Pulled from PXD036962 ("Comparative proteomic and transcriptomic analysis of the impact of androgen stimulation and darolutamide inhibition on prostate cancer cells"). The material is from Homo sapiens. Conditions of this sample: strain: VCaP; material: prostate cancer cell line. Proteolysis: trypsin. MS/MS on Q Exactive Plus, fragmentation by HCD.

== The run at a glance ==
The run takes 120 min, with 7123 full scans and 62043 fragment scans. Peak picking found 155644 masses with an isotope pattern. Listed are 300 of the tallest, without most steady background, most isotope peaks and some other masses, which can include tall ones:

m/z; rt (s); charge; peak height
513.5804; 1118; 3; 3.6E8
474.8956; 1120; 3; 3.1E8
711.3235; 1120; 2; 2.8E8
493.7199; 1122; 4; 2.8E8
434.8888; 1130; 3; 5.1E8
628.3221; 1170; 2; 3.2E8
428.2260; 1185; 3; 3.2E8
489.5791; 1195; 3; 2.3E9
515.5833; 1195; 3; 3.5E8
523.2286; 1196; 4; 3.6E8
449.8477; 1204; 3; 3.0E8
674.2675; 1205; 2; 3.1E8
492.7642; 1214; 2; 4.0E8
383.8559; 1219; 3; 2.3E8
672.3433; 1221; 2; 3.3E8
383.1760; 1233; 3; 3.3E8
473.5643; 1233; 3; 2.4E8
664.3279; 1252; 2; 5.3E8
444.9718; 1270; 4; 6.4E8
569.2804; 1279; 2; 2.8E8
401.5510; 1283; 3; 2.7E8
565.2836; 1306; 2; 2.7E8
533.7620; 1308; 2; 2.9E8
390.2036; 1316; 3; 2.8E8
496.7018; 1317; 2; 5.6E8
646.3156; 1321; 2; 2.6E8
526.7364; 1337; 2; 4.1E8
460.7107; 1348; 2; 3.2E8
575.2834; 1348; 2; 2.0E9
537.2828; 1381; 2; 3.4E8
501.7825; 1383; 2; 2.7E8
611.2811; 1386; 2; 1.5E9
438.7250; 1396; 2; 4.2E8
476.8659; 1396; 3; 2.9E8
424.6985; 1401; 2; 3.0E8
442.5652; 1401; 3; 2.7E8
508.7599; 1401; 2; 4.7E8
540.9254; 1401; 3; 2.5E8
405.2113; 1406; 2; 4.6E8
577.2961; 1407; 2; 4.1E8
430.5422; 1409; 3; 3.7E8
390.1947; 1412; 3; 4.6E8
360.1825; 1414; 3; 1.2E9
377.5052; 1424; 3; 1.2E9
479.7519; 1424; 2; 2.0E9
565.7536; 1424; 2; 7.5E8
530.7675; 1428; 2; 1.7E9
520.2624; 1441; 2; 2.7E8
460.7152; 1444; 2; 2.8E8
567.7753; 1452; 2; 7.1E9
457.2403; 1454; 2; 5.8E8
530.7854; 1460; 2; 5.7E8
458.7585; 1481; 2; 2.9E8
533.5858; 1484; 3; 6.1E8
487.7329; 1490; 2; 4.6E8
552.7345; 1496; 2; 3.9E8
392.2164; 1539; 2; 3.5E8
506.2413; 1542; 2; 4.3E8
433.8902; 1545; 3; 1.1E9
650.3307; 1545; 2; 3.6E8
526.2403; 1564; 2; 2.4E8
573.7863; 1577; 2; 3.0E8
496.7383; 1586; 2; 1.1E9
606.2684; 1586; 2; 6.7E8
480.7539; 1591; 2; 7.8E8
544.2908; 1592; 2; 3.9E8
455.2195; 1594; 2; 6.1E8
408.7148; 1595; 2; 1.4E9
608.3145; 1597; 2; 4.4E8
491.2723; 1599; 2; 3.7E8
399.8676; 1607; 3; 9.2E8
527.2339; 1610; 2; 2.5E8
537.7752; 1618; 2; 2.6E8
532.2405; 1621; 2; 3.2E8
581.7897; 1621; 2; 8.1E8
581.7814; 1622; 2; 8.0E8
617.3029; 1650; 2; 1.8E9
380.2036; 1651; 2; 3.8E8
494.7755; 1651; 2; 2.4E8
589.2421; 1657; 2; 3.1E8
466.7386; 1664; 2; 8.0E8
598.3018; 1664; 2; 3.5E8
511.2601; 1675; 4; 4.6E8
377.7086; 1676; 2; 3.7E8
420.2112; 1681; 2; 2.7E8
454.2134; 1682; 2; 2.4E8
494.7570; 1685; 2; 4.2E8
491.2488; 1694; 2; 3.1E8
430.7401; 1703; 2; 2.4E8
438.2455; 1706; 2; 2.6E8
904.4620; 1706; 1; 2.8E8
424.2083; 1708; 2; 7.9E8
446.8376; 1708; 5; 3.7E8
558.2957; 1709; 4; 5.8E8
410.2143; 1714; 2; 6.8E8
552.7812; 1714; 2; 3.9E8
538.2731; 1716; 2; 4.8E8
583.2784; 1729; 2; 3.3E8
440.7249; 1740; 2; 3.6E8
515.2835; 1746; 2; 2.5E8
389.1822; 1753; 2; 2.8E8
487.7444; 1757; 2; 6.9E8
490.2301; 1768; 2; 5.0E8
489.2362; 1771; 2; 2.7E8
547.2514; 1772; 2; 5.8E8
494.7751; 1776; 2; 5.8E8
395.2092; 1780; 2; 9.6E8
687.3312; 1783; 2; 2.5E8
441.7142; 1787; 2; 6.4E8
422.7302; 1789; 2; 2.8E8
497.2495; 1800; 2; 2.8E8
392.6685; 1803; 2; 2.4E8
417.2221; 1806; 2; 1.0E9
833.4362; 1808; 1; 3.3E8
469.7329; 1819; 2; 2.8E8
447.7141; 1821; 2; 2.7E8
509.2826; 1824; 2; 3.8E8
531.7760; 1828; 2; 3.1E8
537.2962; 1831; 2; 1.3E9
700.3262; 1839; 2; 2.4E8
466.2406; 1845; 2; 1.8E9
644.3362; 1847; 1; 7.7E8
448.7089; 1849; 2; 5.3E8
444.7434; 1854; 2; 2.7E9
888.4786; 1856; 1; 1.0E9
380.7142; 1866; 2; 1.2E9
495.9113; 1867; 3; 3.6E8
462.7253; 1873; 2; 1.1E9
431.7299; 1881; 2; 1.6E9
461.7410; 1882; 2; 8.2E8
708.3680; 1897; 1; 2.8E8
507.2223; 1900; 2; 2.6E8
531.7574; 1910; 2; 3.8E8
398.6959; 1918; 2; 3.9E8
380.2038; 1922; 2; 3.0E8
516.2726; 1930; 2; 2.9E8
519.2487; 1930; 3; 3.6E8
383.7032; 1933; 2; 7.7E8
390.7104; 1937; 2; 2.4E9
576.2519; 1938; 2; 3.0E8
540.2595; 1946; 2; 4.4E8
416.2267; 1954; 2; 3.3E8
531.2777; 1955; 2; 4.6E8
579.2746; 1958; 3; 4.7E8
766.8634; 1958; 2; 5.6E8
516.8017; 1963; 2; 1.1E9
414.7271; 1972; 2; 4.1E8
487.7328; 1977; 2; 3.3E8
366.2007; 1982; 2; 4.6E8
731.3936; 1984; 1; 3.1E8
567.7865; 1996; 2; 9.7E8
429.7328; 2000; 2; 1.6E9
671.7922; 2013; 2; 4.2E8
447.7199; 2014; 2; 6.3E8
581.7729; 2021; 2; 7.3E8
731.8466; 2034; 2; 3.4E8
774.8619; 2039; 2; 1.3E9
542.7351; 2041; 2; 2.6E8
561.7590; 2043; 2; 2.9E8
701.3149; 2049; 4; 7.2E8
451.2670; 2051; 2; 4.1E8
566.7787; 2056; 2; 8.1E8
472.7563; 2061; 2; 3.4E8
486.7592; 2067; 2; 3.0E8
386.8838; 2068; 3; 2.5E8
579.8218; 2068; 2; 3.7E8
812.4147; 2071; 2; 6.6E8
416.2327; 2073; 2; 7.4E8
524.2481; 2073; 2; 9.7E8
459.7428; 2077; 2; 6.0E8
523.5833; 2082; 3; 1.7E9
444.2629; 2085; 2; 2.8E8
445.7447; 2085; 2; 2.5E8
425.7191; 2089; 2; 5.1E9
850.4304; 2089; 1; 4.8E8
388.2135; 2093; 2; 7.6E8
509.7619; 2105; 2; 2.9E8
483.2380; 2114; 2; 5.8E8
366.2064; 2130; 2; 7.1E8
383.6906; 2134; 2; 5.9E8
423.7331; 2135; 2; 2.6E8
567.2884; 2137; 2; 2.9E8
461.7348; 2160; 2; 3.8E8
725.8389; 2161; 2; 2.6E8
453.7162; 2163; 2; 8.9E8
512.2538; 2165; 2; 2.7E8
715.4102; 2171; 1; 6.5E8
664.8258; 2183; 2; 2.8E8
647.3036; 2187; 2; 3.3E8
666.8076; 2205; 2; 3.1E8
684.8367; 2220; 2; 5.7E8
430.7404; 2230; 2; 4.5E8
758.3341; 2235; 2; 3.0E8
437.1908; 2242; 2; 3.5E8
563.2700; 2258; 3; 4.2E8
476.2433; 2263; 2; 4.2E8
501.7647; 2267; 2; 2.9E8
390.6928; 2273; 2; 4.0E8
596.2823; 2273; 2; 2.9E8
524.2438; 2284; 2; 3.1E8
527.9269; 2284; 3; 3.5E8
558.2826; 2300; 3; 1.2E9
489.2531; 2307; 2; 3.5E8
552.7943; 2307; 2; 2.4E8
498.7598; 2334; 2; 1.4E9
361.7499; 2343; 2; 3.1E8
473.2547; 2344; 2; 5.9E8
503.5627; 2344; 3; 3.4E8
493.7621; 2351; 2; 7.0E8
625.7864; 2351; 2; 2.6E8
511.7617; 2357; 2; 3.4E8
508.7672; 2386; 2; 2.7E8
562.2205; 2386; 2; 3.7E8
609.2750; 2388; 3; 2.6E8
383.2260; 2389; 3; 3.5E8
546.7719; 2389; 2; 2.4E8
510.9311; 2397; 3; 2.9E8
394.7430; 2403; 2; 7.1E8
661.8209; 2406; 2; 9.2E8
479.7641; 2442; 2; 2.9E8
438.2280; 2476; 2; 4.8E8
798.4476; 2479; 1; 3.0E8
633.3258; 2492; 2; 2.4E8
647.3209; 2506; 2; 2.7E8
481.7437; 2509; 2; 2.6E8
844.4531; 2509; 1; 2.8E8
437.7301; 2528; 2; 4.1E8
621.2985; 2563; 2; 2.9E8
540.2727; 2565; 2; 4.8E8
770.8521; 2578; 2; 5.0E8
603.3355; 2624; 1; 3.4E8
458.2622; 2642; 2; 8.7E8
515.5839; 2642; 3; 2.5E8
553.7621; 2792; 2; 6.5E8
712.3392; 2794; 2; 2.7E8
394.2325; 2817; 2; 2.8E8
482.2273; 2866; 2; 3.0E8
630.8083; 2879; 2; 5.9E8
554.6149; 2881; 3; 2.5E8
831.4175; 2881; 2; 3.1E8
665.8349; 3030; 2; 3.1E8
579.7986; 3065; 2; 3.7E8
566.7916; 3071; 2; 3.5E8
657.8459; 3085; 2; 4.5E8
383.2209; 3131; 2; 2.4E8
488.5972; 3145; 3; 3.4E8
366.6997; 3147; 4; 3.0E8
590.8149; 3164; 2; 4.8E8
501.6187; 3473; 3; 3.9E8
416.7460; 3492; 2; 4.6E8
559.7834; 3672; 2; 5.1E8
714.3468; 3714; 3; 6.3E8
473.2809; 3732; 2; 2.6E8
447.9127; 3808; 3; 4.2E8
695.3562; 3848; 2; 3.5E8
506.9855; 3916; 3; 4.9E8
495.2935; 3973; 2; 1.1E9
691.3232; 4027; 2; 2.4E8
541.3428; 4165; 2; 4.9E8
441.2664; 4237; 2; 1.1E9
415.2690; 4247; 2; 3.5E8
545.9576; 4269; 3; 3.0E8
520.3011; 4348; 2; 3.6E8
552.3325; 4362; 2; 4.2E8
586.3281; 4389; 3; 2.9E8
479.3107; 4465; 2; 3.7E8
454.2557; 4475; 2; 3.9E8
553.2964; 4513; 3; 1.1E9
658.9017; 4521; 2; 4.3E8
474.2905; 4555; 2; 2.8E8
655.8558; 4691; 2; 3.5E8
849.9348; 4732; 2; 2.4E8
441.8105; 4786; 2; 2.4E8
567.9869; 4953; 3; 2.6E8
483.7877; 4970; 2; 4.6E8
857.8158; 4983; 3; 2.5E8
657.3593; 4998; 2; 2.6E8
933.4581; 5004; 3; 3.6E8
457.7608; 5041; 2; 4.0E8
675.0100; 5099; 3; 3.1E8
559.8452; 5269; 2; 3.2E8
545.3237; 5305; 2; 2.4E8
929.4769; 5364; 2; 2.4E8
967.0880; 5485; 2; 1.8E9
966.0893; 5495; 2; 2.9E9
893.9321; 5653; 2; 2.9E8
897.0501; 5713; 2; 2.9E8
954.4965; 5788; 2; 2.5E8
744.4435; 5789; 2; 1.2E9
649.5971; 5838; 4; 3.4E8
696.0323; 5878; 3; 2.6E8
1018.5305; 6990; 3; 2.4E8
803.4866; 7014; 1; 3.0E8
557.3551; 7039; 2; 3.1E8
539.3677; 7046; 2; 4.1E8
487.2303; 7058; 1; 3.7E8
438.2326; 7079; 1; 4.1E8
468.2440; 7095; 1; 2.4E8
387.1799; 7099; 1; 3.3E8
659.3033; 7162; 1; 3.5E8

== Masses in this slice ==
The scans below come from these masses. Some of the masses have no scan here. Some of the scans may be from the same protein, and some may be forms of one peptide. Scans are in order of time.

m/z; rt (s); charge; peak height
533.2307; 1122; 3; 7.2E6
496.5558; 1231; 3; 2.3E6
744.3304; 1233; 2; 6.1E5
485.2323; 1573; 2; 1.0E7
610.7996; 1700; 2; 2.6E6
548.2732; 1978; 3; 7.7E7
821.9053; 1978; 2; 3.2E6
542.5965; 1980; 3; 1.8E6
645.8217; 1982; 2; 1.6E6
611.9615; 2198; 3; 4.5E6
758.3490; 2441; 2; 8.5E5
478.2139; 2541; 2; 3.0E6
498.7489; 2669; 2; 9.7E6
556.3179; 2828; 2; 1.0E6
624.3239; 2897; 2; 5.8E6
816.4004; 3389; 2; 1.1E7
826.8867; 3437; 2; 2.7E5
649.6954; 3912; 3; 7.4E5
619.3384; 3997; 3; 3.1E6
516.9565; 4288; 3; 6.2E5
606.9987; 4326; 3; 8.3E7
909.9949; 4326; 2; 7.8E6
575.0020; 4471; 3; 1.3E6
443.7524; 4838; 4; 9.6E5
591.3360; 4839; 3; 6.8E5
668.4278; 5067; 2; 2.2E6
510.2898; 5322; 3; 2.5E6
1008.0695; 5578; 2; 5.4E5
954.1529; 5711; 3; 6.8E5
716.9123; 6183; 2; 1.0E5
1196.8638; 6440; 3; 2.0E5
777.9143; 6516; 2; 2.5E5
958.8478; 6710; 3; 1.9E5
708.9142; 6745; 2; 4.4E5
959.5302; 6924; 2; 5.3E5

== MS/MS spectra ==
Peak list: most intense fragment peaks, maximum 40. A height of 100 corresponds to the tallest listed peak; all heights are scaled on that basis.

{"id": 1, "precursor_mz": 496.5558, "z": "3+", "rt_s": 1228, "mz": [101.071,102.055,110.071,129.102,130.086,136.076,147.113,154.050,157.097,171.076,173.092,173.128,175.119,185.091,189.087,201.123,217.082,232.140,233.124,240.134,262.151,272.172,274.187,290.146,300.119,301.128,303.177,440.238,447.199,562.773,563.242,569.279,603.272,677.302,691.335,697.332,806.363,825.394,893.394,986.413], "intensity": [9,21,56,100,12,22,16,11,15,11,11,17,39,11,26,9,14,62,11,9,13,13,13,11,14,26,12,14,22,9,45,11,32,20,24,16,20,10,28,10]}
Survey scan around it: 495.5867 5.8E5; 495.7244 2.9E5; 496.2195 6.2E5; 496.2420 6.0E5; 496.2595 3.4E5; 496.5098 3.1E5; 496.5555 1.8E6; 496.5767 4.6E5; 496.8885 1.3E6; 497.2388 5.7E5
Fragment matches:
y1 +R	175.119
y2 +Q	303.177
y3 +H	440.238
y4 +E	569.279
y5 +Q	697.332
y6 +Q	825.394
y9 2+ +ADL	562.773
b2 +SE	217.082
b3-CH4SO	300.119
a2	189.087
imm Q	101.071
imm E	102.055
imm H	110.071
Putative peptide: SEM[+15.9949]ADLQQEHQR
Est. probability: 99%
From: Kinesin-like protein KIF3A (KIF3A, Q9Y496)

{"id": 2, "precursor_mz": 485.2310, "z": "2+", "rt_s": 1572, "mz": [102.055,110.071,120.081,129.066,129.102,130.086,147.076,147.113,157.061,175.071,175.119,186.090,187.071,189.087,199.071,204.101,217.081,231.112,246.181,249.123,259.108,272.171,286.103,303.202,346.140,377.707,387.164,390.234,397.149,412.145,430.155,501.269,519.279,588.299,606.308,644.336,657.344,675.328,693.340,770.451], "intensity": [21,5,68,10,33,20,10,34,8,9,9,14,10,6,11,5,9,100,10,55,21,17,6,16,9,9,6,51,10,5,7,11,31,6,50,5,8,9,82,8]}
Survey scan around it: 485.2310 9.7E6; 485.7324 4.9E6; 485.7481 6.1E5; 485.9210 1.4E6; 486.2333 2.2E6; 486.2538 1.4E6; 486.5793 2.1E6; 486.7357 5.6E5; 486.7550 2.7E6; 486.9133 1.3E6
Fragment matches:
y1 +K	147.113
y2 +V	246.181
y3 +G	303.202
y4 +S	390.234
y5 +E	519.279
y6 +S	606.308
y7 +S	693.340
y1-H2O	129.102
y1-NH3	130.086
y5-H2O	501.269
y6-H2O	588.299
y7-H2O	675.328
b2-H2O	259.108
b3-H2O	346.140
a1	102.055
a2	249.123
int SS-CO	147.076
int SS-H2O	157.061
int SS	175.071
int SE-CO	189.087
int SE-H2O	199.071
int SE	217.081
imm F	120.081
Putative peptide: EFSSESGVK
Est. probability: 99%
From: Zinc finger protein 512B (ZNF512B, Q96KM6)

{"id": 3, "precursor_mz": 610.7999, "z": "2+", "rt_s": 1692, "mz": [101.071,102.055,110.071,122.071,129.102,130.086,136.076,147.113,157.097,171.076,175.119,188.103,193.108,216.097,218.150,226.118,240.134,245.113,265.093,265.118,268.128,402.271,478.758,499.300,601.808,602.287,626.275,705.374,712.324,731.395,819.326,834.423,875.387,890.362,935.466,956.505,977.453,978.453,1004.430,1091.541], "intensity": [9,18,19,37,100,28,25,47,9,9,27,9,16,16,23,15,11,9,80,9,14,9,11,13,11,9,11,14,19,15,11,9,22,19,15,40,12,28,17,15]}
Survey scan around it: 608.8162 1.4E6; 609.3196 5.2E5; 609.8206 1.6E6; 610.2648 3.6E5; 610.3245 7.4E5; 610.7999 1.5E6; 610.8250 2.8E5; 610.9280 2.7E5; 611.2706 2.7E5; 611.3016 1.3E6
Fragment matches:
y1 +K	147.113
y7	705.374
y8 +E	834.423
y9 +T	935.466
b1 +[+27.9949]-K	157.097
y1-NH3	130.086
b2-H2O	268.128
a1	129.102
precursor-H2O 2+	601.808
precursor-NH3 2+	602.287
imm E	102.055
Putative peptide: [+27.9949]-KETEGDVTSVK
Est. probability: 85%
From: T-complex protein 1 subunit theta (CCT8, P50990)

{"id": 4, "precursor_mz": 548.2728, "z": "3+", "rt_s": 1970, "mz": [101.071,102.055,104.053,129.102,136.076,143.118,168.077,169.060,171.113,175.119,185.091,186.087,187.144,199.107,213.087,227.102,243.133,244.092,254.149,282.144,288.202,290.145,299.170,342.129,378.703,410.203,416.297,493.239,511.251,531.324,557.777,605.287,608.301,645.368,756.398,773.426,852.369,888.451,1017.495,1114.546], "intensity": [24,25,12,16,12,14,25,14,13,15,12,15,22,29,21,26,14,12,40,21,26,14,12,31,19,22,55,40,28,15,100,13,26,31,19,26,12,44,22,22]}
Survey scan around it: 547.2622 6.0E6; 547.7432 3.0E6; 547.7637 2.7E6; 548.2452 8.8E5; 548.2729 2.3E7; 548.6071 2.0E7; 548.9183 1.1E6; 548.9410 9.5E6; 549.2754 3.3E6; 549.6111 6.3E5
Fragment matches:
y3 +LRK	416.297
y4 +D	531.324
y5 +N	645.368
y6 +Q	773.426
y7 +D	888.451
y8 +E	1017.495
y9 +P	1114.546
y9 2+	557.777
y10 2+ +T	608.301
b2 +QG	186.087
b3 +I	299.170
y1-H2O	129.102
y6-NH3	756.398
y6-NH3 2+	378.703
b2-H2O	168.077
b2-NH3	169.060
b3-NH3	282.144
b4-H2O	410.203
b5-H2O	511.251
b8-H2O	852.369
a1	101.071
int GI-CO	143.118
int GI	171.113
int TP	199.107
int PE	227.102
int IE	243.133
int DQ	244.092
int PED	342.129
imm E	102.055
Putative peptide: QGIETPEDQNDLRK
Est. probability: 99%
From: Splicing factor 1 (SF1, Q15637)

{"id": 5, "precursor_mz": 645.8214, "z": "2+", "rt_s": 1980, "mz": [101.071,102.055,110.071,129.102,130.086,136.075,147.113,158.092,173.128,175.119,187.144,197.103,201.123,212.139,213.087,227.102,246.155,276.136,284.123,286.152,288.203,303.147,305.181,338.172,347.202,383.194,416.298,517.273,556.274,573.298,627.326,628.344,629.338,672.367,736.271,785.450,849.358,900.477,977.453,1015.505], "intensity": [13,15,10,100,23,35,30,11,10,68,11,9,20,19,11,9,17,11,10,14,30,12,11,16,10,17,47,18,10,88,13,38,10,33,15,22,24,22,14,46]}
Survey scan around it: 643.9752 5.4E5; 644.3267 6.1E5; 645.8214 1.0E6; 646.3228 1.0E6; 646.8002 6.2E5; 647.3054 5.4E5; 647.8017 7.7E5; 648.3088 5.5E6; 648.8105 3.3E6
Fragment matches:
y1 +R	175.119
y2 +A	246.155
y3 +T	347.202
y5 +PE	573.298
y6 +V	672.367
y7 +L	785.450
y8 +D	900.477
y9 +D	1015.505
b2 +M[+15.9949]K	276.136
y1-NH3	158.092
y5-NH3	556.274
b2-CH4SO	212.139
imm E	102.055
Putative peptide: M[+15.9949]KDDLVPETAR
Est. probability: 99%
From: Zinc finger protein 512B (ZNF512B, Q96KM6)

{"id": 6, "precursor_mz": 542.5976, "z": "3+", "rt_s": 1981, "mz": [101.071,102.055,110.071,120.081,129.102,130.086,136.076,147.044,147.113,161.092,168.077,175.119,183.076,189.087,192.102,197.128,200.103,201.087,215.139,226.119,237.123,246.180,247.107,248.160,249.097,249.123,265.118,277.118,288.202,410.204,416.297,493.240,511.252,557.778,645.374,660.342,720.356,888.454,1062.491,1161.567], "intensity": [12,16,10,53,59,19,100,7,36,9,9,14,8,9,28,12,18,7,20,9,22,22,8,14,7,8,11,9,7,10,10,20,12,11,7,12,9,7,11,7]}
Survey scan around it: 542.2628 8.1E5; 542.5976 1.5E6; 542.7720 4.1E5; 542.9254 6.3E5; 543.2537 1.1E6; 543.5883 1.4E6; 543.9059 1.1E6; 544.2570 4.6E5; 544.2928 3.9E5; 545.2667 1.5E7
Relative to scan 4, the neutral mass is about 17.03 Da lighter. Shared peaks include scan 4's y3, y5, y7 and y9 2+.
Fragment matches:
y1 +K	147.113
y3 +LR	416.297
y5 +ND	645.374
y7 +DQ	888.454
y9 2+ +PE	557.778
y1-H2O	129.102
y1-NH3	130.086
y12-H2O 2+	720.356
b3-NH3	265.118
imm Q	101.071
imm E	102.055
Putative peptide: [-17.0265]-QGIETPEDQNDLRK
Est. probability: 90%
Runners-up: YTAQVDAEEKEDVK via the M+1 peak (confidence 5%)
More than one peptide fits the precursor and some of the fragments.
From: Splicing factor 1 (SF1, Q15637)

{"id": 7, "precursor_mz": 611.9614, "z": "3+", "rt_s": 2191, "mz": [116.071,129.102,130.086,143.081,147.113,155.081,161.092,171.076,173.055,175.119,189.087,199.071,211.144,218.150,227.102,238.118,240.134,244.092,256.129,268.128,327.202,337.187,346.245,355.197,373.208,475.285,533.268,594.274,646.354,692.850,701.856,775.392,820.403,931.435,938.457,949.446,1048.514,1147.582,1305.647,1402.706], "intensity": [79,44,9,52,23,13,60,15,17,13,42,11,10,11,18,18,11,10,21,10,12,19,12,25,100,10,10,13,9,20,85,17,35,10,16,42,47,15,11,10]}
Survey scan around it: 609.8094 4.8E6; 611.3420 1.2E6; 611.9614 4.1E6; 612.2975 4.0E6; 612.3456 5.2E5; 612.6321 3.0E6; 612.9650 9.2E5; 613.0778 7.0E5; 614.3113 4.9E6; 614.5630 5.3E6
Fragment matches:
y1 +K	147.113
y2 +A	218.150
y3 +K	346.245
y4 +E	475.285
y7 +SEE	820.403
y8 +E	949.446
y9 +V	1048.514
y10 +V	1147.582
y12 +GT	1305.647
y13 +P	1402.706
y13 2+	701.856
b2 +ST	189.087
y1-H2O	129.102
y1-NH3	130.086
y8-H2O	931.435
y13-H2O 2+	692.850
b2-H2O	171.076
a2	161.092
int PG	155.081
int N[+0.9840]G	173.055
int PGT-H2O	238.118
int N[+0.9840]GA	244.092
int PGT	256.129
int PGTV	355.197
Putative peptide: STN[+0.9840]GAPGTVVESEEEKAK
Est. probability: 95%
From: Zinc finger protein 385B (ZNF385B, Q569K4)

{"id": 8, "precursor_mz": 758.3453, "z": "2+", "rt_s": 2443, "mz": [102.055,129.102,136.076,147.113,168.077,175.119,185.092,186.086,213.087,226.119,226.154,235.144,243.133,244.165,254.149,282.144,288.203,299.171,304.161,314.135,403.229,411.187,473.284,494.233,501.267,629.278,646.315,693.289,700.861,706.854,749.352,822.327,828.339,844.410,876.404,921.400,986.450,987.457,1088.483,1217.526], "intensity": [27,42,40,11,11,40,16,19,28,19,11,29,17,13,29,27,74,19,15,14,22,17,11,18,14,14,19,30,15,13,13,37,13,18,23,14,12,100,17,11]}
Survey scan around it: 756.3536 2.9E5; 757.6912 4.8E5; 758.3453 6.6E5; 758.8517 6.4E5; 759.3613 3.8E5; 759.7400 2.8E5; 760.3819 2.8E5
Compared with scan 4, the neutral mass is about 127.12 Da lighter. Shared peaks include that scan's b2 and b3. Shifted by that mass: that scan's y6 to 646.315 (y5 here).
Fragment matches:
y1 +R	175.119
y2 +L	288.203
y3 +D	403.229
y5 +QN[+0.9840]	646.315
y9	1088.483
y10 +E	1217.526
b2 +QG	186.086
b3 +I	299.171
b2-H2O	168.077
b3-NH3	282.144
b4-NH3	411.187
int IE	243.133
imm E	102.055
Putative peptide: QGIETPEDQN[+0.9840]DLR
Est. probability: 90%
Runners-up: QGIETPEDQ[+0.9840]NDLR (confidence 5%)
Positional isomers that this scan does not fully resolve.
From: Splicing factor 1 (SF1, Q15637)

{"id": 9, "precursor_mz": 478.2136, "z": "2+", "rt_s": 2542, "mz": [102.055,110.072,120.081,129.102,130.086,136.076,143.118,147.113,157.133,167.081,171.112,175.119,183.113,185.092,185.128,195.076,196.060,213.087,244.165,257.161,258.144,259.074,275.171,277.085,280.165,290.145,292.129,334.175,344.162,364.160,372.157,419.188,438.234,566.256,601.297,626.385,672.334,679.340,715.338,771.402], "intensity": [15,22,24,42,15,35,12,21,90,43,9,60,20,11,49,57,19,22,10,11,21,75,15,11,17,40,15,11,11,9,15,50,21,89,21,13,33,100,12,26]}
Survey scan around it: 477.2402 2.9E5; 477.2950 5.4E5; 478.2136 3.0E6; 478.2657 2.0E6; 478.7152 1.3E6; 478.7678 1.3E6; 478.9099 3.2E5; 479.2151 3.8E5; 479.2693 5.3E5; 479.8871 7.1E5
Fragment matches:
y1 +R	175.119
y2 +D	290.145
y3 +E	419.188
y4 +F	566.256
y5 +L	679.340
b2 +EM[+15.9949]	277.085
b2-CH4SO	213.087
b2-H2O	259.074
b3-H2O	372.157
a1	102.055
imm F	120.081
Putative peptide: EM[+15.9949]LFEDR
Est. probability: 99%
From: Lysine-specific demethylase RSBN1L (RSBN1L, Q6PCB5)
Probably mixed in: ALVAYYQK (2+, m/z 478.27): y1 147.113, b2 185.128, y2 275.171, y3 438.234, y4 601.297, y5 672.334, y6 771.402

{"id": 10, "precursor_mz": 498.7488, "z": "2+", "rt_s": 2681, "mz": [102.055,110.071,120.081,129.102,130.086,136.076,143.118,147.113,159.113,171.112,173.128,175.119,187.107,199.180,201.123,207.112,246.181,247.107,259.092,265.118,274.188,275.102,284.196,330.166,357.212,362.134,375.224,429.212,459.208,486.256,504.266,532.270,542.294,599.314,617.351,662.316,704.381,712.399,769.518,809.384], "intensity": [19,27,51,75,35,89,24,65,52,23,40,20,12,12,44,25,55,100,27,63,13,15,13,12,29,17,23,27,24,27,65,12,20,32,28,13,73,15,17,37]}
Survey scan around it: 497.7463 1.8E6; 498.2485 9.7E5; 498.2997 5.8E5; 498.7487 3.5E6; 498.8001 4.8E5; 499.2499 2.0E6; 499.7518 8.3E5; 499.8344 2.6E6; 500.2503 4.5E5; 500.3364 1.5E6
Fragment matches:
y1 +K	147.113
y2 +V	246.181
y3 +E	375.224
y4 +E	504.266
y5 +L	617.351
y6 +S	704.381
y1-H2O	129.102
y1-NH3	130.086
y3-H2O	357.212
y4-H2O	486.256
b2-H2O	275.102
b3-H2O	362.134
a1	102.055
a2	265.118
int SL-CO	173.128
int SL	201.123
int EE	259.092
int SLE	330.166
int SLEE	459.208
imm Y	136.076
Putative peptide: EYSLEEVK
Est. probability: 99%
From: E3 ubiquitin-protein ligase RNF213 (RNF213, Q63HN8)

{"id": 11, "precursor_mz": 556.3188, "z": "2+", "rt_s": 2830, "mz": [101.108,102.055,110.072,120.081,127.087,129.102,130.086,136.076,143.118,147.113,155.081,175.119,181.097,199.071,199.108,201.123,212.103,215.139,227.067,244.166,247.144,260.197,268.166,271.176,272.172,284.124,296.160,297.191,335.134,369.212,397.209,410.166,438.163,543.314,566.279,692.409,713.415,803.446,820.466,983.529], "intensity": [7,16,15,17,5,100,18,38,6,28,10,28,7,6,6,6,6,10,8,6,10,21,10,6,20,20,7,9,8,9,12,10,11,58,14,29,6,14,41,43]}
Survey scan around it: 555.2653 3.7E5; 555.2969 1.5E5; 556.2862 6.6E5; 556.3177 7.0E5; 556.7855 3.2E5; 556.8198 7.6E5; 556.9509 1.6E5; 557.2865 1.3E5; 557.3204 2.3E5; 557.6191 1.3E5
Fragment matches:
y1 +R	175.119
y6	692.409
y7 +Q	820.466
y8 +Y	983.529
y2-NH3	271.176
y7-NH3	803.446
a1	101.108
imm F	120.081
imm Y	136.076
Putative peptide: KYQGSFILR
Est. probability: 99%
From: Nondiscriminating glutamyl-tRNA synthetase EARS2, mitochondrial (EARS2, Q5JPH6)

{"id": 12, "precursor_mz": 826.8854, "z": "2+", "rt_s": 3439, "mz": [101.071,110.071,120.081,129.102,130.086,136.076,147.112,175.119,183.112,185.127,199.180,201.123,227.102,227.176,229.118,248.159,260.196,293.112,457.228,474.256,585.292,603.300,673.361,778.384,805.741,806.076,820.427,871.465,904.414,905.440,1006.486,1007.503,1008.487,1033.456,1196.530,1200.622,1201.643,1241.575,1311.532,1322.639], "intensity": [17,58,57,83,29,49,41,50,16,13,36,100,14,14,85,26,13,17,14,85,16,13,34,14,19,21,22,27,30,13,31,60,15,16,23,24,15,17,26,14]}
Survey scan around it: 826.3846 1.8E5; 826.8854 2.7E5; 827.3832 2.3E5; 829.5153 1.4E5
Fragment matches:
y1 +K	147.112
y2 +T	248.159
y4 +PE	474.256
y5 +E	603.300
y8 +SDV	904.414
y9 +E	1033.456
y10 +Y	1196.530
b2 +DI	229.118
b4 +ID	457.228
y1-H2O	129.102
y1-NH3	130.086
y5-H2O	585.292
a2	201.123
int II-CO	199.180
int EP	227.102
int II	227.176
int YE	293.112
imm Y	136.076
Putative peptide: DIIDYESDVEPETK
Est. probability: 99%
From: DNA annealing helicase and endonuclease ZRANB3 (ZRANB3, Q5FWF4)

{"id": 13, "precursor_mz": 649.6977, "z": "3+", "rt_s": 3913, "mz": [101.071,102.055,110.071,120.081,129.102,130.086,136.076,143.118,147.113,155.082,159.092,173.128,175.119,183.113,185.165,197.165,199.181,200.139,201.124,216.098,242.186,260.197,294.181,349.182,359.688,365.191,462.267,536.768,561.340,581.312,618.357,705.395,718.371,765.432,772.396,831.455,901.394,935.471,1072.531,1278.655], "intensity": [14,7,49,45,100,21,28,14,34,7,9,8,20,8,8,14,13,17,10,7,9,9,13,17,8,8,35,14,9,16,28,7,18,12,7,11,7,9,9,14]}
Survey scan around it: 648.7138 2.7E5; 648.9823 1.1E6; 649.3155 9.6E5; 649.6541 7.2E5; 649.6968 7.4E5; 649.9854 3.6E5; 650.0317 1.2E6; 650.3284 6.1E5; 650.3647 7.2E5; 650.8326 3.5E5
Fragment matches:
y1 +K	147.113
y2 +F	294.181
y5 +GMV	581.312
y6 +H	718.371
y6 2+	359.688
y7 +L	831.455
y12	1278.655
b2 +KI	242.186
y1-H2O	129.102
y1-NH3	130.086
imm H	110.071
imm F	120.081
Putative peptide: KILGSGISSSSVLHGMVFK
Est. probability: 90%
From: T-complex protein 1 subunit theta (CCT8, P50990)

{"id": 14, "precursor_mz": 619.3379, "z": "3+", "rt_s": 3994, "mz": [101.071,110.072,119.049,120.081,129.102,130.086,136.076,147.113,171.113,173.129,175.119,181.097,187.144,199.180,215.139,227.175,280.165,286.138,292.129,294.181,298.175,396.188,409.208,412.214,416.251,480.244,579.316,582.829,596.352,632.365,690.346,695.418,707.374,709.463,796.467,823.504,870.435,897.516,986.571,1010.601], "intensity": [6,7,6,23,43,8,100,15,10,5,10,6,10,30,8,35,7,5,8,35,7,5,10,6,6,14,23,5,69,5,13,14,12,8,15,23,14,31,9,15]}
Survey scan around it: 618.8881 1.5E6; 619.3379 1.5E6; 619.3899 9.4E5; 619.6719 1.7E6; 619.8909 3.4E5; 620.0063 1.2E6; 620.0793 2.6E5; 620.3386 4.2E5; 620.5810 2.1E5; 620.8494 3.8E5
Fragment matches:
y1 +K	147.113
y2 +F	294.181
y3 +D	409.208
y4 +A	480.244
y5 +V	579.316
y6 +Q	707.374
y7 +Y	870.435
b2 +LG	171.113
b7	709.463
b8 +N	823.504
b9 +Y	986.571
y1-H2O	129.102
y1-NH3	130.086
y6-NH3	690.346
int PSI-H2O	280.165
int VAD	286.138
int YQ	292.129
int PSI	298.175
imm Q	101.071
imm F	120.081
imm Y	136.076
Putative peptide: LGIKPSINYYQVADFK
Est. probability: 99%
From: Ribonuclease T2 (RNASET2, O00584)
Probably mixed in: ILITTVPPNLR (2+, m/z 618.89): y1 175.119, b2 227.175, y5 596.352, y6 695.418, y7 796.467, y8 897.516, y9 1010.601

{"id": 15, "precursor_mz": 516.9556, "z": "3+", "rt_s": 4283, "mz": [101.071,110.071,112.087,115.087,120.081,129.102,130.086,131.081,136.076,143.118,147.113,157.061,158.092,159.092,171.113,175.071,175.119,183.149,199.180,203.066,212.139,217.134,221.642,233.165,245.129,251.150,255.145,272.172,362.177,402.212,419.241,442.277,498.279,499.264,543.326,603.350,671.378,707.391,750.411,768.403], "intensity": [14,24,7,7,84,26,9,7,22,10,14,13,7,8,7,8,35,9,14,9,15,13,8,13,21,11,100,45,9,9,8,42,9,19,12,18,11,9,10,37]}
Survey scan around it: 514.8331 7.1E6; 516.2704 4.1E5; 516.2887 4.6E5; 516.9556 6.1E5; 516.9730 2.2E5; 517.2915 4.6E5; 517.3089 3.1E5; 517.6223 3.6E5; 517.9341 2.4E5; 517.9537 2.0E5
Fragment matches:
y1 +R	175.119
y4 +PLG	442.277
y4 2+	221.642
y5 +T	543.326
y6 +Q	671.378
b5	603.350
b6 +F	750.411
y1-NH3	158.092
imm Q	101.071
imm R-NH3	112.087
imm F	120.081
Putative peptide: KFVDIFQQTPLGR
Est. probability: 99%
From: E3 ubiquitin-protein ligase RNF213 (RNF213, Q63HN8)

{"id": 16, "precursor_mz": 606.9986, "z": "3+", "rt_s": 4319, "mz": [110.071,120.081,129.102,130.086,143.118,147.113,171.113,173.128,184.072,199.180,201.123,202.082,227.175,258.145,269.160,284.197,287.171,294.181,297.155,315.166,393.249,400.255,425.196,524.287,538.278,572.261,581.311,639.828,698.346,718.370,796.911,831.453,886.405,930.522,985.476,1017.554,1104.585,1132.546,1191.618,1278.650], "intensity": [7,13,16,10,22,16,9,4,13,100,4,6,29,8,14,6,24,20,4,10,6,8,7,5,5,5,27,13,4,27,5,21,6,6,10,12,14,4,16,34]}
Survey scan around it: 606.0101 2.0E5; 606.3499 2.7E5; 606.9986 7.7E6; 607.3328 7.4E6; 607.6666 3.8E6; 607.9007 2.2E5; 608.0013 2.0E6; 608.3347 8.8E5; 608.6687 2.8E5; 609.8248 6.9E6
Relative to scan 13, the neutral mass is about 128.10 Da lighter. The peaks in common include that scan's y1, y2, y5, y6, y7 and y12.
Fragment matches:
y1 +K	147.113
y2 +F	294.181
y3 +V	393.249
y4 +M	524.287
y5 +G	581.311
y6 +H	718.370
y7 +L	831.453
y8 +V	930.522
y9 +S	1017.554
y10 +S	1104.585
y11 +S	1191.618
y12 +S	1278.650
y12 2+	639.828
y16 2+	796.911
b2 +IL	227.175
b3 +G	284.197
y1-H2O	129.102
y1-NH3	130.086
a2	199.180
int LG-CO	143.118
int LG	171.113
int IS-CO	173.128
int GSG-H2O	184.072
int IS	201.123
int GSG	202.082
int LGS	258.145
int LGSG	315.166
int HGMV	425.196
imm H	110.071
imm F	120.081
Putative peptide: ILGSGISSSSVLHGMVFK
Est. probability: 99%
From: T-complex protein 1 subunit theta (CCT8, P50990)

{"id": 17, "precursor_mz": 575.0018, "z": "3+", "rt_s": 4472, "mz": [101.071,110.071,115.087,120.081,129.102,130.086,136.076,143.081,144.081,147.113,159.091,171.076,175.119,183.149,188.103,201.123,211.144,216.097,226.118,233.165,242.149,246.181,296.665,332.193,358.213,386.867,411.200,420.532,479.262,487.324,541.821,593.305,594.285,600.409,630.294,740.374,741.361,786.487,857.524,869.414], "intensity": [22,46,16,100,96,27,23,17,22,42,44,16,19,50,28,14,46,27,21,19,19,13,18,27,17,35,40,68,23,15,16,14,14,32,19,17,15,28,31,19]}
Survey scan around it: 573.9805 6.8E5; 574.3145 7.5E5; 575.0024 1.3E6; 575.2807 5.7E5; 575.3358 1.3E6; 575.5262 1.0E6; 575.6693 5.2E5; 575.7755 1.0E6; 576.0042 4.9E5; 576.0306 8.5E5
Fragment matches:
y1 +K	147.113
y2 +V	246.181
y4 +QL	487.324
y5 +L	600.409
y6 +W	786.487
y7 +A	857.524
y9 2+ +PQ	541.821
b2 +NT	216.097
y1-H2O	129.102
y1-NH3	130.086
a2	188.103
imm Q	101.071
imm W	159.091
Putative peptide: NTLKPSPQAWLQLVK
Est. probability: 99%
From: E3 ubiquitin-protein ligase RNF213 (RNF213, Q63HN8)

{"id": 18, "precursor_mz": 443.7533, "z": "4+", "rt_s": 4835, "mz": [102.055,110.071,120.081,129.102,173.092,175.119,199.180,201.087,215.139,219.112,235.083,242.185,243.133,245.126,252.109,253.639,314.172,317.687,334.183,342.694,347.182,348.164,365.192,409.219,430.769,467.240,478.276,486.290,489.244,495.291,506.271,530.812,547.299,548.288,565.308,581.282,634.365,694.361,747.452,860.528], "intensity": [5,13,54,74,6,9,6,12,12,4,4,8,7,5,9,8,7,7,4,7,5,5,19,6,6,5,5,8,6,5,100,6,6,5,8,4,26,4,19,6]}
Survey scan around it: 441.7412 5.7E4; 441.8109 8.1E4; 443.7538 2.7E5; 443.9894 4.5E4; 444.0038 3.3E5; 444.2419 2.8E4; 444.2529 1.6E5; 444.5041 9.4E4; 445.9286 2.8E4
Fragment matches:
y1 +R	175.119
y3 +FS	409.219
y4 +P	506.271
y4 2+	253.639
y5 +K	634.365
y5 2+	317.687
y6 +L	747.452
y7 +L	860.528
y7 2+	430.769
y8 2+ +E	495.291
y9 2+ +A	530.812
b3 +LNH	365.192
b4 +L	478.276
b5 +S	565.308
y2-NH3	245.126
y4-NH3	489.244
y8-H2O 2+	486.290
b3-H2O	347.182
b3-NH3	348.164
b5-H2O	547.299
b5-NH3	548.288
b6-H2O	694.361
int AE-CO	173.092
int AE	201.087
int EL-CO	215.139
int FA	219.112
int LK	242.185
int EL	243.133
int NH	252.109
int AEL	314.172
imm E	102.055
imm H	110.071
imm F	120.081
Putative peptide: LNHLSFAELLKPFSR
Est. probability: 99%
From: Trafficking protein particle complex subunit 8 (TRAPPC8, Q9Y2L5)

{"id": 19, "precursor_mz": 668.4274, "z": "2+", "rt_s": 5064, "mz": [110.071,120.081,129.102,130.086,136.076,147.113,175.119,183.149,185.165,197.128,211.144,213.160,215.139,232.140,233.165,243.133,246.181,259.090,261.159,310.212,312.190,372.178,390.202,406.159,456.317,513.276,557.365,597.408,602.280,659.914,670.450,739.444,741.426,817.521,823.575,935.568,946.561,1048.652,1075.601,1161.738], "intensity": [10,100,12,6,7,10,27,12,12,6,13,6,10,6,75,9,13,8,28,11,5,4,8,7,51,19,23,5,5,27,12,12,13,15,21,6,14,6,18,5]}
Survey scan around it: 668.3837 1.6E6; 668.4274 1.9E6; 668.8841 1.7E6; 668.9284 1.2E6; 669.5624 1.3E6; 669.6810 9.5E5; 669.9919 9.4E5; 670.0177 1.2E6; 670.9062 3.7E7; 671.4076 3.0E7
Fragment matches:
y1 +R	175.119
y5	597.408
y7 +LI	823.575
b4	513.276
b6 +LI	739.444
b8 +PV	935.568
b9 +L	1048.652
b10 +L	1161.738
precursor-NH3 2+	659.914
Putative peptide: RIQDLIPVLLR
Est. probability: 99%
From: Atypical kinase COQ8B, mitochondrial (COQ8B, Q96D53)

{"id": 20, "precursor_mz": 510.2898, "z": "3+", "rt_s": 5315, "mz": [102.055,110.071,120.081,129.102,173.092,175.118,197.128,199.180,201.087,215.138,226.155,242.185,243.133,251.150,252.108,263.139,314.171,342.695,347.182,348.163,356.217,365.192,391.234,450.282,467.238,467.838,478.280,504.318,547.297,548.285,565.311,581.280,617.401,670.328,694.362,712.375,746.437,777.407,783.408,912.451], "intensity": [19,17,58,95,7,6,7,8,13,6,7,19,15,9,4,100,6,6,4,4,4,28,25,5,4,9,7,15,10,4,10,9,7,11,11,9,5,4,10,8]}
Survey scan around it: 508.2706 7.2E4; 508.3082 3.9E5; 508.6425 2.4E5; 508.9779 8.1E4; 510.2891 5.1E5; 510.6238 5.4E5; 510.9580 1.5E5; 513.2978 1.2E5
Compared with scan 18, this peptide measures about 243.14 Da lighter. The peaks in common include that scan's b3, b4 and b5. Moved by the same mass: scan 18's y4 to 263.139 (y2 here), y5 to 391.234 (y3 here), y6 to 504.318 (y4 here), y7 to 617.401 (y5 here).
Fragment matches:
y2 +PF	263.139
y3 +K	391.234
y4 +L	504.318
y5 +L	617.401
y6 +E	746.437
b3 +LNH	365.192
b4 +L	478.280
b5 +S	565.311
b6 +F	712.375
b7 +A	783.408
b8 +E	912.451
b3-H2O	347.182
b3-NH3	348.163
b5-H2O	547.297
b5-NH3	548.285
b6-H2O	694.362
a4	450.282
int AE-CO	173.092
int AE	201.087
int EL-CO	215.138
int KP	226.155
int LK	242.185
int EL	243.133
int HL	251.150
int NH	252.108
int AEL	314.171
int ELL	356.217
imm E	102.055
imm H	110.071
imm F	120.081
Putative peptide: LNHLSFAELLKPF
Est. probability: 99%
From: Trafficking protein particle complex subunit 8 (TRAPPC8, Q9Y2L5)

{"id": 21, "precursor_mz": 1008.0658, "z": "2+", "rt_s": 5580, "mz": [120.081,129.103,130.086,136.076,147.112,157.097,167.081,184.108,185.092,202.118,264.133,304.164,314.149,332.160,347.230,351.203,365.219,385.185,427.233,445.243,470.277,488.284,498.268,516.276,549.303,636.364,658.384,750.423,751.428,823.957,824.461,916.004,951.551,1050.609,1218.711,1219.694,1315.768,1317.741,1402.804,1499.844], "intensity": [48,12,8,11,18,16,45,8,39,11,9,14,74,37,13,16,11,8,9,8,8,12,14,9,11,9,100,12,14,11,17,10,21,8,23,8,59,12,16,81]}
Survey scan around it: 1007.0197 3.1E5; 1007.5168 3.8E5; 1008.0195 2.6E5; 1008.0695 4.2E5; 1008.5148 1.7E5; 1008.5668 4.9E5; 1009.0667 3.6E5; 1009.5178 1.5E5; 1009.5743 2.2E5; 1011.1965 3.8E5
Fragment matches:
y1 +K	147.112
y3 +TV	347.230
y7	751.428
y9 +SI	951.551
y10 +V	1050.609
y12 +PA	1218.711
y13 +P	1315.768
y13 2+	658.384
y14 +S	1402.804
y15 +P	1499.844
y15 2+	750.423
y16 2+ +F	823.957
y18 2+ +PS	916.004
b5	516.276
y1-H2O	129.103
y1-NH3	130.086
b4-H2O	351.203
b5-H2O	498.268
b14-H2O	1317.741
a5	488.284
int PS-CO	157.097
int PS-H2O	167.081
int PS	185.092
int PSF-H2O	314.149
int PSF	332.160
int PPAV	365.219
int PSPPAV	549.303
imm F	120.081
y16 2+ iso1	824.461
Putative peptide: LAPSFPSPPAVSIASFVTVK
Est. probability: 99%
From: Pogo transposable element with ZNF domain (POGZ, Q7Z3K3)

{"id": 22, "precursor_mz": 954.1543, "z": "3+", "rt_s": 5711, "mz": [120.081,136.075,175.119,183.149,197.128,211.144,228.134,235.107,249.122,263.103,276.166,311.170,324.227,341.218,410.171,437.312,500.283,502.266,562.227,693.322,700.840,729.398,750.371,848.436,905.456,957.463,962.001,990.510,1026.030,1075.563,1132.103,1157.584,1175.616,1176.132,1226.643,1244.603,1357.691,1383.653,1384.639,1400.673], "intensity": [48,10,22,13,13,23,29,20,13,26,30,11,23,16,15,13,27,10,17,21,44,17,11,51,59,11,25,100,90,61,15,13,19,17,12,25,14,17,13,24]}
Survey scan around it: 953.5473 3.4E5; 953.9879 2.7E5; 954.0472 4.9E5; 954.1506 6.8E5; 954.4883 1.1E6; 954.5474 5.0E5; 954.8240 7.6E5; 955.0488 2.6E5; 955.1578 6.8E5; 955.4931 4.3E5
Fragment matches:
y1 +R	175.119
y2 +T	276.166
y4 +PE	502.266
y6 +AR	729.398
y13	1400.673
y13 2+	700.840
y14 2+ +V	750.371
y16 2+ +PV	848.436
y17 2+ +N	905.456
y18 2+ +I	962.001
y19 2+ +G	990.510
y20 2+ +A	1026.030
y21 2+ +V	1075.563
y22 2+ +L	1132.103
y23 2+ +S	1175.616
b2 +DF	263.103
b3 +F	410.171
y13-NH3	1383.653
b6-H2O	693.322
a2	235.107
int PV	197.128
int IN	228.134
int FT	249.122
int NPV	311.170
int LVAG	341.218
imm F	120.081
Putative peptide: DFFTSLVAGINPVVPGETSAEARPETR
Est. probability: 99%
From: Autophagy-related protein 2 homolog A (ATG2A, Q2TAZ0)

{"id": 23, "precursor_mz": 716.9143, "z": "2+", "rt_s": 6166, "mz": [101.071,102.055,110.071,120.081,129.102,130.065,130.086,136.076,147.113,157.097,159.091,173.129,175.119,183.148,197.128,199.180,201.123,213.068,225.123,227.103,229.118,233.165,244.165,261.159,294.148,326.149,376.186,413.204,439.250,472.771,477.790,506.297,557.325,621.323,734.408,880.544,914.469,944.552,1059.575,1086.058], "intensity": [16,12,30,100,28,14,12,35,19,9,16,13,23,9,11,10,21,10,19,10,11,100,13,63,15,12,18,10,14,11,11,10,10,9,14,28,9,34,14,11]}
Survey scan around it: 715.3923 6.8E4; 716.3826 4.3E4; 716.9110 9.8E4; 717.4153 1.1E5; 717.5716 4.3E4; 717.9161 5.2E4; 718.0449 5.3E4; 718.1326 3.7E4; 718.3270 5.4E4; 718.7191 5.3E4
Fragment matches:
y1 +K	147.113
y2 +M[+15.9949]	294.148
y4 +VL	506.297
y5 +D	621.323
y6 +L	734.408
y8 +PL	944.552
y8 2+	472.771
y9 +D	1059.575
b2 +IF	261.159
y1-H2O	129.102
y1-NH3	130.086
y5-CH4SO	557.325
y8-CH4SO	880.544
a2	233.165
int LD-CO	201.123
int LD	229.118
int FLD	376.186
int LDPL	439.250
imm F	120.081
Putative peptide: IFLDPLLDVLM[+15.9949]K
Est. probability: 99%
From: tRNA (guanosine(18)-2'-O)-methyltransferase TARBP1 (TARBP1, Q13395)

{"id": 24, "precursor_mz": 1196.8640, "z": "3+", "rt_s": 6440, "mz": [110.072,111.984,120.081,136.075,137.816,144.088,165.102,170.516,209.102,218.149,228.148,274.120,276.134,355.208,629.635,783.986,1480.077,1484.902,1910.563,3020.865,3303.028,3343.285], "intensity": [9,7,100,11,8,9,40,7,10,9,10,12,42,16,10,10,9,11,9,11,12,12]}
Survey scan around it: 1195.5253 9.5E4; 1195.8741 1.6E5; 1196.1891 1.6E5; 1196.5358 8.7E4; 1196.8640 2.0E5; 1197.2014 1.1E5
Fragment matches: none
Putative peptide: no confident match

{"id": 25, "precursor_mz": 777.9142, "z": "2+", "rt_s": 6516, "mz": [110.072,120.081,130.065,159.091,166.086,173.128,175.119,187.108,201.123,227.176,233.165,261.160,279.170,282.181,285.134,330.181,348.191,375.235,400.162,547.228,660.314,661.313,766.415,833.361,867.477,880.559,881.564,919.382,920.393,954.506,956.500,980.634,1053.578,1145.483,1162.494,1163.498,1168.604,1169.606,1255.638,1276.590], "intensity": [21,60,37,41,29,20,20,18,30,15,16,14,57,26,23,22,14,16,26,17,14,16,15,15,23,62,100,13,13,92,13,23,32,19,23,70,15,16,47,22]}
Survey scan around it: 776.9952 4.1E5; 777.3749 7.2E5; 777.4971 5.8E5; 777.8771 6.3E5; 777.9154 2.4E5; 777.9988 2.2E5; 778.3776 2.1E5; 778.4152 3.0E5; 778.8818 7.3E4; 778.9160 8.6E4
Fragment matches:
y1 +R	175.119
y3 +SL	375.235
y7	867.477
y8 +S	954.506
y9 +V	1053.578
y10 +D	1168.604
y11 +S	1255.638
b2 +VS	187.108
b3-H2O	282.181
imm F	120.081
y10 iso1	1169.606
Putative peptide: VSLSDVSTFLMSLR
Est. probability: 99%
From: tRNA (guanosine(18)-2'-O)-methyltransferase TARBP1 (TARBP1, Q13395)

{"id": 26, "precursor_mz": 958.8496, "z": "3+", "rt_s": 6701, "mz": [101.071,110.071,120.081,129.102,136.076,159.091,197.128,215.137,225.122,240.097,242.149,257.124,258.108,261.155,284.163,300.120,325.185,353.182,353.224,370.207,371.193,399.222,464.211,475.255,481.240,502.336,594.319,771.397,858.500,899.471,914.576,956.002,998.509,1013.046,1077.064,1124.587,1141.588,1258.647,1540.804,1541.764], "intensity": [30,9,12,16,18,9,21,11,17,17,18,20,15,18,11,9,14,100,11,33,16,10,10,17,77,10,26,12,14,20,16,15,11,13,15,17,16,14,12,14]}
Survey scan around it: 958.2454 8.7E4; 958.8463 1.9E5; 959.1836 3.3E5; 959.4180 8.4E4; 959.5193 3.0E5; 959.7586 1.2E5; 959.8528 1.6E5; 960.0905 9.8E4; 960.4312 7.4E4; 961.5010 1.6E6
Fragment matches:
y2 +NK	261.155
y4 +KL	502.336
y8	858.500
y10 +HE	1124.587
y14	1540.804
y17 2+ +SAV	899.471
y18 2+ +L	956.002
y20 2+ +EL	1077.064
b2 +[-17.0265]-QL	225.122
b3 +Q	353.182
b4 +Q	481.240
b5 +L	594.319
y1-H2O	129.102
b4-NH3	464.211
a2	197.128
a3	325.185
int LT	215.137
int QE-H2O	240.097
int LQ	242.149
int QQ	257.124
int QE	258.108
int LQQ	370.207
int LQE	371.193
imm Q	101.071
imm H	110.071
Putative peptide: [-17.0265]-QLQQLQELLSAVSLTDHEGLADKLNK
Est. probability: 90%
From: Autophagy-related protein 2 homolog A (ATG2A, Q2TAZ0)

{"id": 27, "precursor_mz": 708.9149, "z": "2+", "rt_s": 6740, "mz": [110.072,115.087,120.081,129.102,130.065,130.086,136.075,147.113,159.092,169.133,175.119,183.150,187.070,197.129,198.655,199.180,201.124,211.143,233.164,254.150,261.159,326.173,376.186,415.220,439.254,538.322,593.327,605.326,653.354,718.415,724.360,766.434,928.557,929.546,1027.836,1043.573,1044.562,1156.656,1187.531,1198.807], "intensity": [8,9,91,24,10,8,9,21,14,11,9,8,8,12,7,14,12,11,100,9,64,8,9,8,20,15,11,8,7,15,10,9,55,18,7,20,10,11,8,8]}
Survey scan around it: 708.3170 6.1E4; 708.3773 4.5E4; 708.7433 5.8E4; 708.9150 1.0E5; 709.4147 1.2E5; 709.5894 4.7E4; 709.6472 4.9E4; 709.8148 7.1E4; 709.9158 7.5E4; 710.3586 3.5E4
Relative to scan 23, the neutral mass is about 16.00 Da lighter. Shared peaks include that scan's b2 and y1. Shifted by that mass: that scan's y5 to 605.326, y6 to 718.415, y8 to 928.557, y9 to 1043.573.
Fragment matches:
y1 +K	147.113
y5	605.326
y6 +L	718.415
y8 +PL	928.557
y9 +D	1043.573
y10 +L	1156.656
b2 +IF	261.159
y1-H2O	129.102
y1-NH3	130.086
a2	233.164
int PL-CO	183.150
int PL	211.143
int FLD	376.186
int LDPL	439.254
int PLLDV	538.322
imm F	120.081
Putative peptide: IFLDPLLDVLMK
Est. probability: 99%
From: tRNA (guanosine(18)-2'-O)-methyltransferase TARBP1 (TARBP1, Q13395)

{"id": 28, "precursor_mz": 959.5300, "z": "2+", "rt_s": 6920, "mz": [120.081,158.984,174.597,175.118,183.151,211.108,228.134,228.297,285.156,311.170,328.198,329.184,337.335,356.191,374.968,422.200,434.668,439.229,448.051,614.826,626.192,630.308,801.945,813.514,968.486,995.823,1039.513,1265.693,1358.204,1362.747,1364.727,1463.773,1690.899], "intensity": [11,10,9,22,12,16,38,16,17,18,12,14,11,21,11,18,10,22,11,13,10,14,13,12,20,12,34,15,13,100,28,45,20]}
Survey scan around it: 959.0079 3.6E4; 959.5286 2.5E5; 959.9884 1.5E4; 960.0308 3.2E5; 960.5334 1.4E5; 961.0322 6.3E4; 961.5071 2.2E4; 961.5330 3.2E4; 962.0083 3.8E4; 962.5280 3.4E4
Fragment matches:
y1 +R	175.118
y8	968.486
y9 +A	1039.513
y11 +LL	1265.693
y12 +P	1362.747
y13 +T	1463.773
y16 +GAV	1690.899
b2 +VQ	228.134
b3 +G	285.156
b4 +A	356.191
b2-NH3	211.108
a4	328.198
int GAVT	329.184
imm F	120.081
Putative peptide: VQGAVTPLLASMISFIDR
Est. probability: 99%
From: E3 ubiquitin-protein ligase RNF213 (RNF213, Q63HN8)

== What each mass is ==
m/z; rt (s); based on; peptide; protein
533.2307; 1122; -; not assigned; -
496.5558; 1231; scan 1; SEM[+15.9949]ADLQQEHQR; KIF3A
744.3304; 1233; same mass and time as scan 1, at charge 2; SEM[+15.9949]ADLQQEHQR; KIF3A
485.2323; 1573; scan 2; EFSSESGVK; ZNF512B
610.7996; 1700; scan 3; [+27.9949]-KETEGDVTSVK; CCT8
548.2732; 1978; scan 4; QGIETPEDQNDLRK; SF1
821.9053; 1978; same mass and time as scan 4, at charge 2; QGIETPEDQNDLRK; SF1
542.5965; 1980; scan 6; [-17.0265]-QGIETPEDQNDLRK; SF1
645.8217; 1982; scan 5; M[+15.9949]KDDLVPETAR; ZNF512B
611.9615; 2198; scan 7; STN[+0.9840]GAPGTVVESEEEKAK; ZNF385B
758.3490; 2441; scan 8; QGIETPEDQN[+0.9840]DLR (site uncertain); SF1
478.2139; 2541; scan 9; EM[+15.9949]LFEDR; RSBN1L
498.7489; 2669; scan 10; EYSLEEVK; RNF213
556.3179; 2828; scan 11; KYQGSFILR; EARS2
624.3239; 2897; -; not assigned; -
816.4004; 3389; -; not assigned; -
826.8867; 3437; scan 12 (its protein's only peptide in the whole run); DIIDYESDVEPETK; ZRANB3 (rests on one peptide)
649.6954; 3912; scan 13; KILGSGISSSSVLHGMVFK; CCT8
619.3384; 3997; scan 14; LGIKPSINYYQVADFK; RNASET2
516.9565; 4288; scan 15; KFVDIFQQTPLGR; RNF213
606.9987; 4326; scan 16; ILGSGISSSSVLHGMVFK; CCT8
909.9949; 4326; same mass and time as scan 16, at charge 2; ILGSGISSSSVLHGMVFK; CCT8
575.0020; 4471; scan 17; NTLKPSPQAWLQLVK; RNF213
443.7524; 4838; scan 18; LNHLSFAELLKPFSR; TRAPPC8
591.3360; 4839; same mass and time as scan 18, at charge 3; LNHLSFAELLKPFSR; TRAPPC8
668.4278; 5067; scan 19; RIQDLIPVLLR; COQ8B
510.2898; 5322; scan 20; LNHLSFAELLKPF; TRAPPC8
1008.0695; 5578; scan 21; LAPSFPSPPAVSIASFVTVK; POGZ
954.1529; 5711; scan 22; DFFTSLVAGINPVVPGETSAEARPETR; ATG2A
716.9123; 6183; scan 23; IFLDPLLDVLM[+15.9949]K; TARBP1
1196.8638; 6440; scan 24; not assigned; -
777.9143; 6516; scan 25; VSLSDVSTFLMSLR; TARBP1
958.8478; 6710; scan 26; [-17.0265]-QLQQLQELLSAVSLTDHEGLADKLNK; ATG2A
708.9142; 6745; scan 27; IFLDPLLDVLMK; TARBP1
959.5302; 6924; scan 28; VQGAVTPLLASMISFIDR; RNF213

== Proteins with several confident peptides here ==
- Scans 2 and 5: 2 peptides of Zinc finger protein 512B (ZNF512B, Q96KM6). These scans cover residues 711-721 and 792-800 of its 892 residues.
- Scans 3, 13 and 16: 3 peptides of T-complex protein 1 subunit theta (CCT8, P50990). These scans cover residues 206-235 of its 548 residues.
- Scans 4, 6 and 8: 2 peptides of Splicing factor 1 (SF1, Q15637). These scans cover residues 228-241 of its 639 residues.
- Scans 10, 15, 17 and 28: 4 peptides of E3 ubiquitin-protein ligase RNF213 (RNF213, Q63HN8). These scans cover residues 1579-1586, 3628-3645, 3738-3750 and 3873-3887 of its 5207 residues.
- Scans 18 and 20: 2 peptides of Trafficking protein particle complex subunit 8 (TRAPPC8, Q9Y2L5). These scans cover residues 34-48 of its 1435 residues.
- Scans 22 and 26: 2 peptides of Autophagy-related protein 2 homolog A (ATG2A, Q2TAZ0). These scans cover residues 293-318 and 1599-1625 of its 1938 residues.
- Scans 23, 25 and 27: 2 peptides of tRNA (guanosine(18)-2'-O)-methyltransferase TARBP1 (TARBP1, Q13395). These scans cover residues 547-560 and 665-676 of its 1621 residues.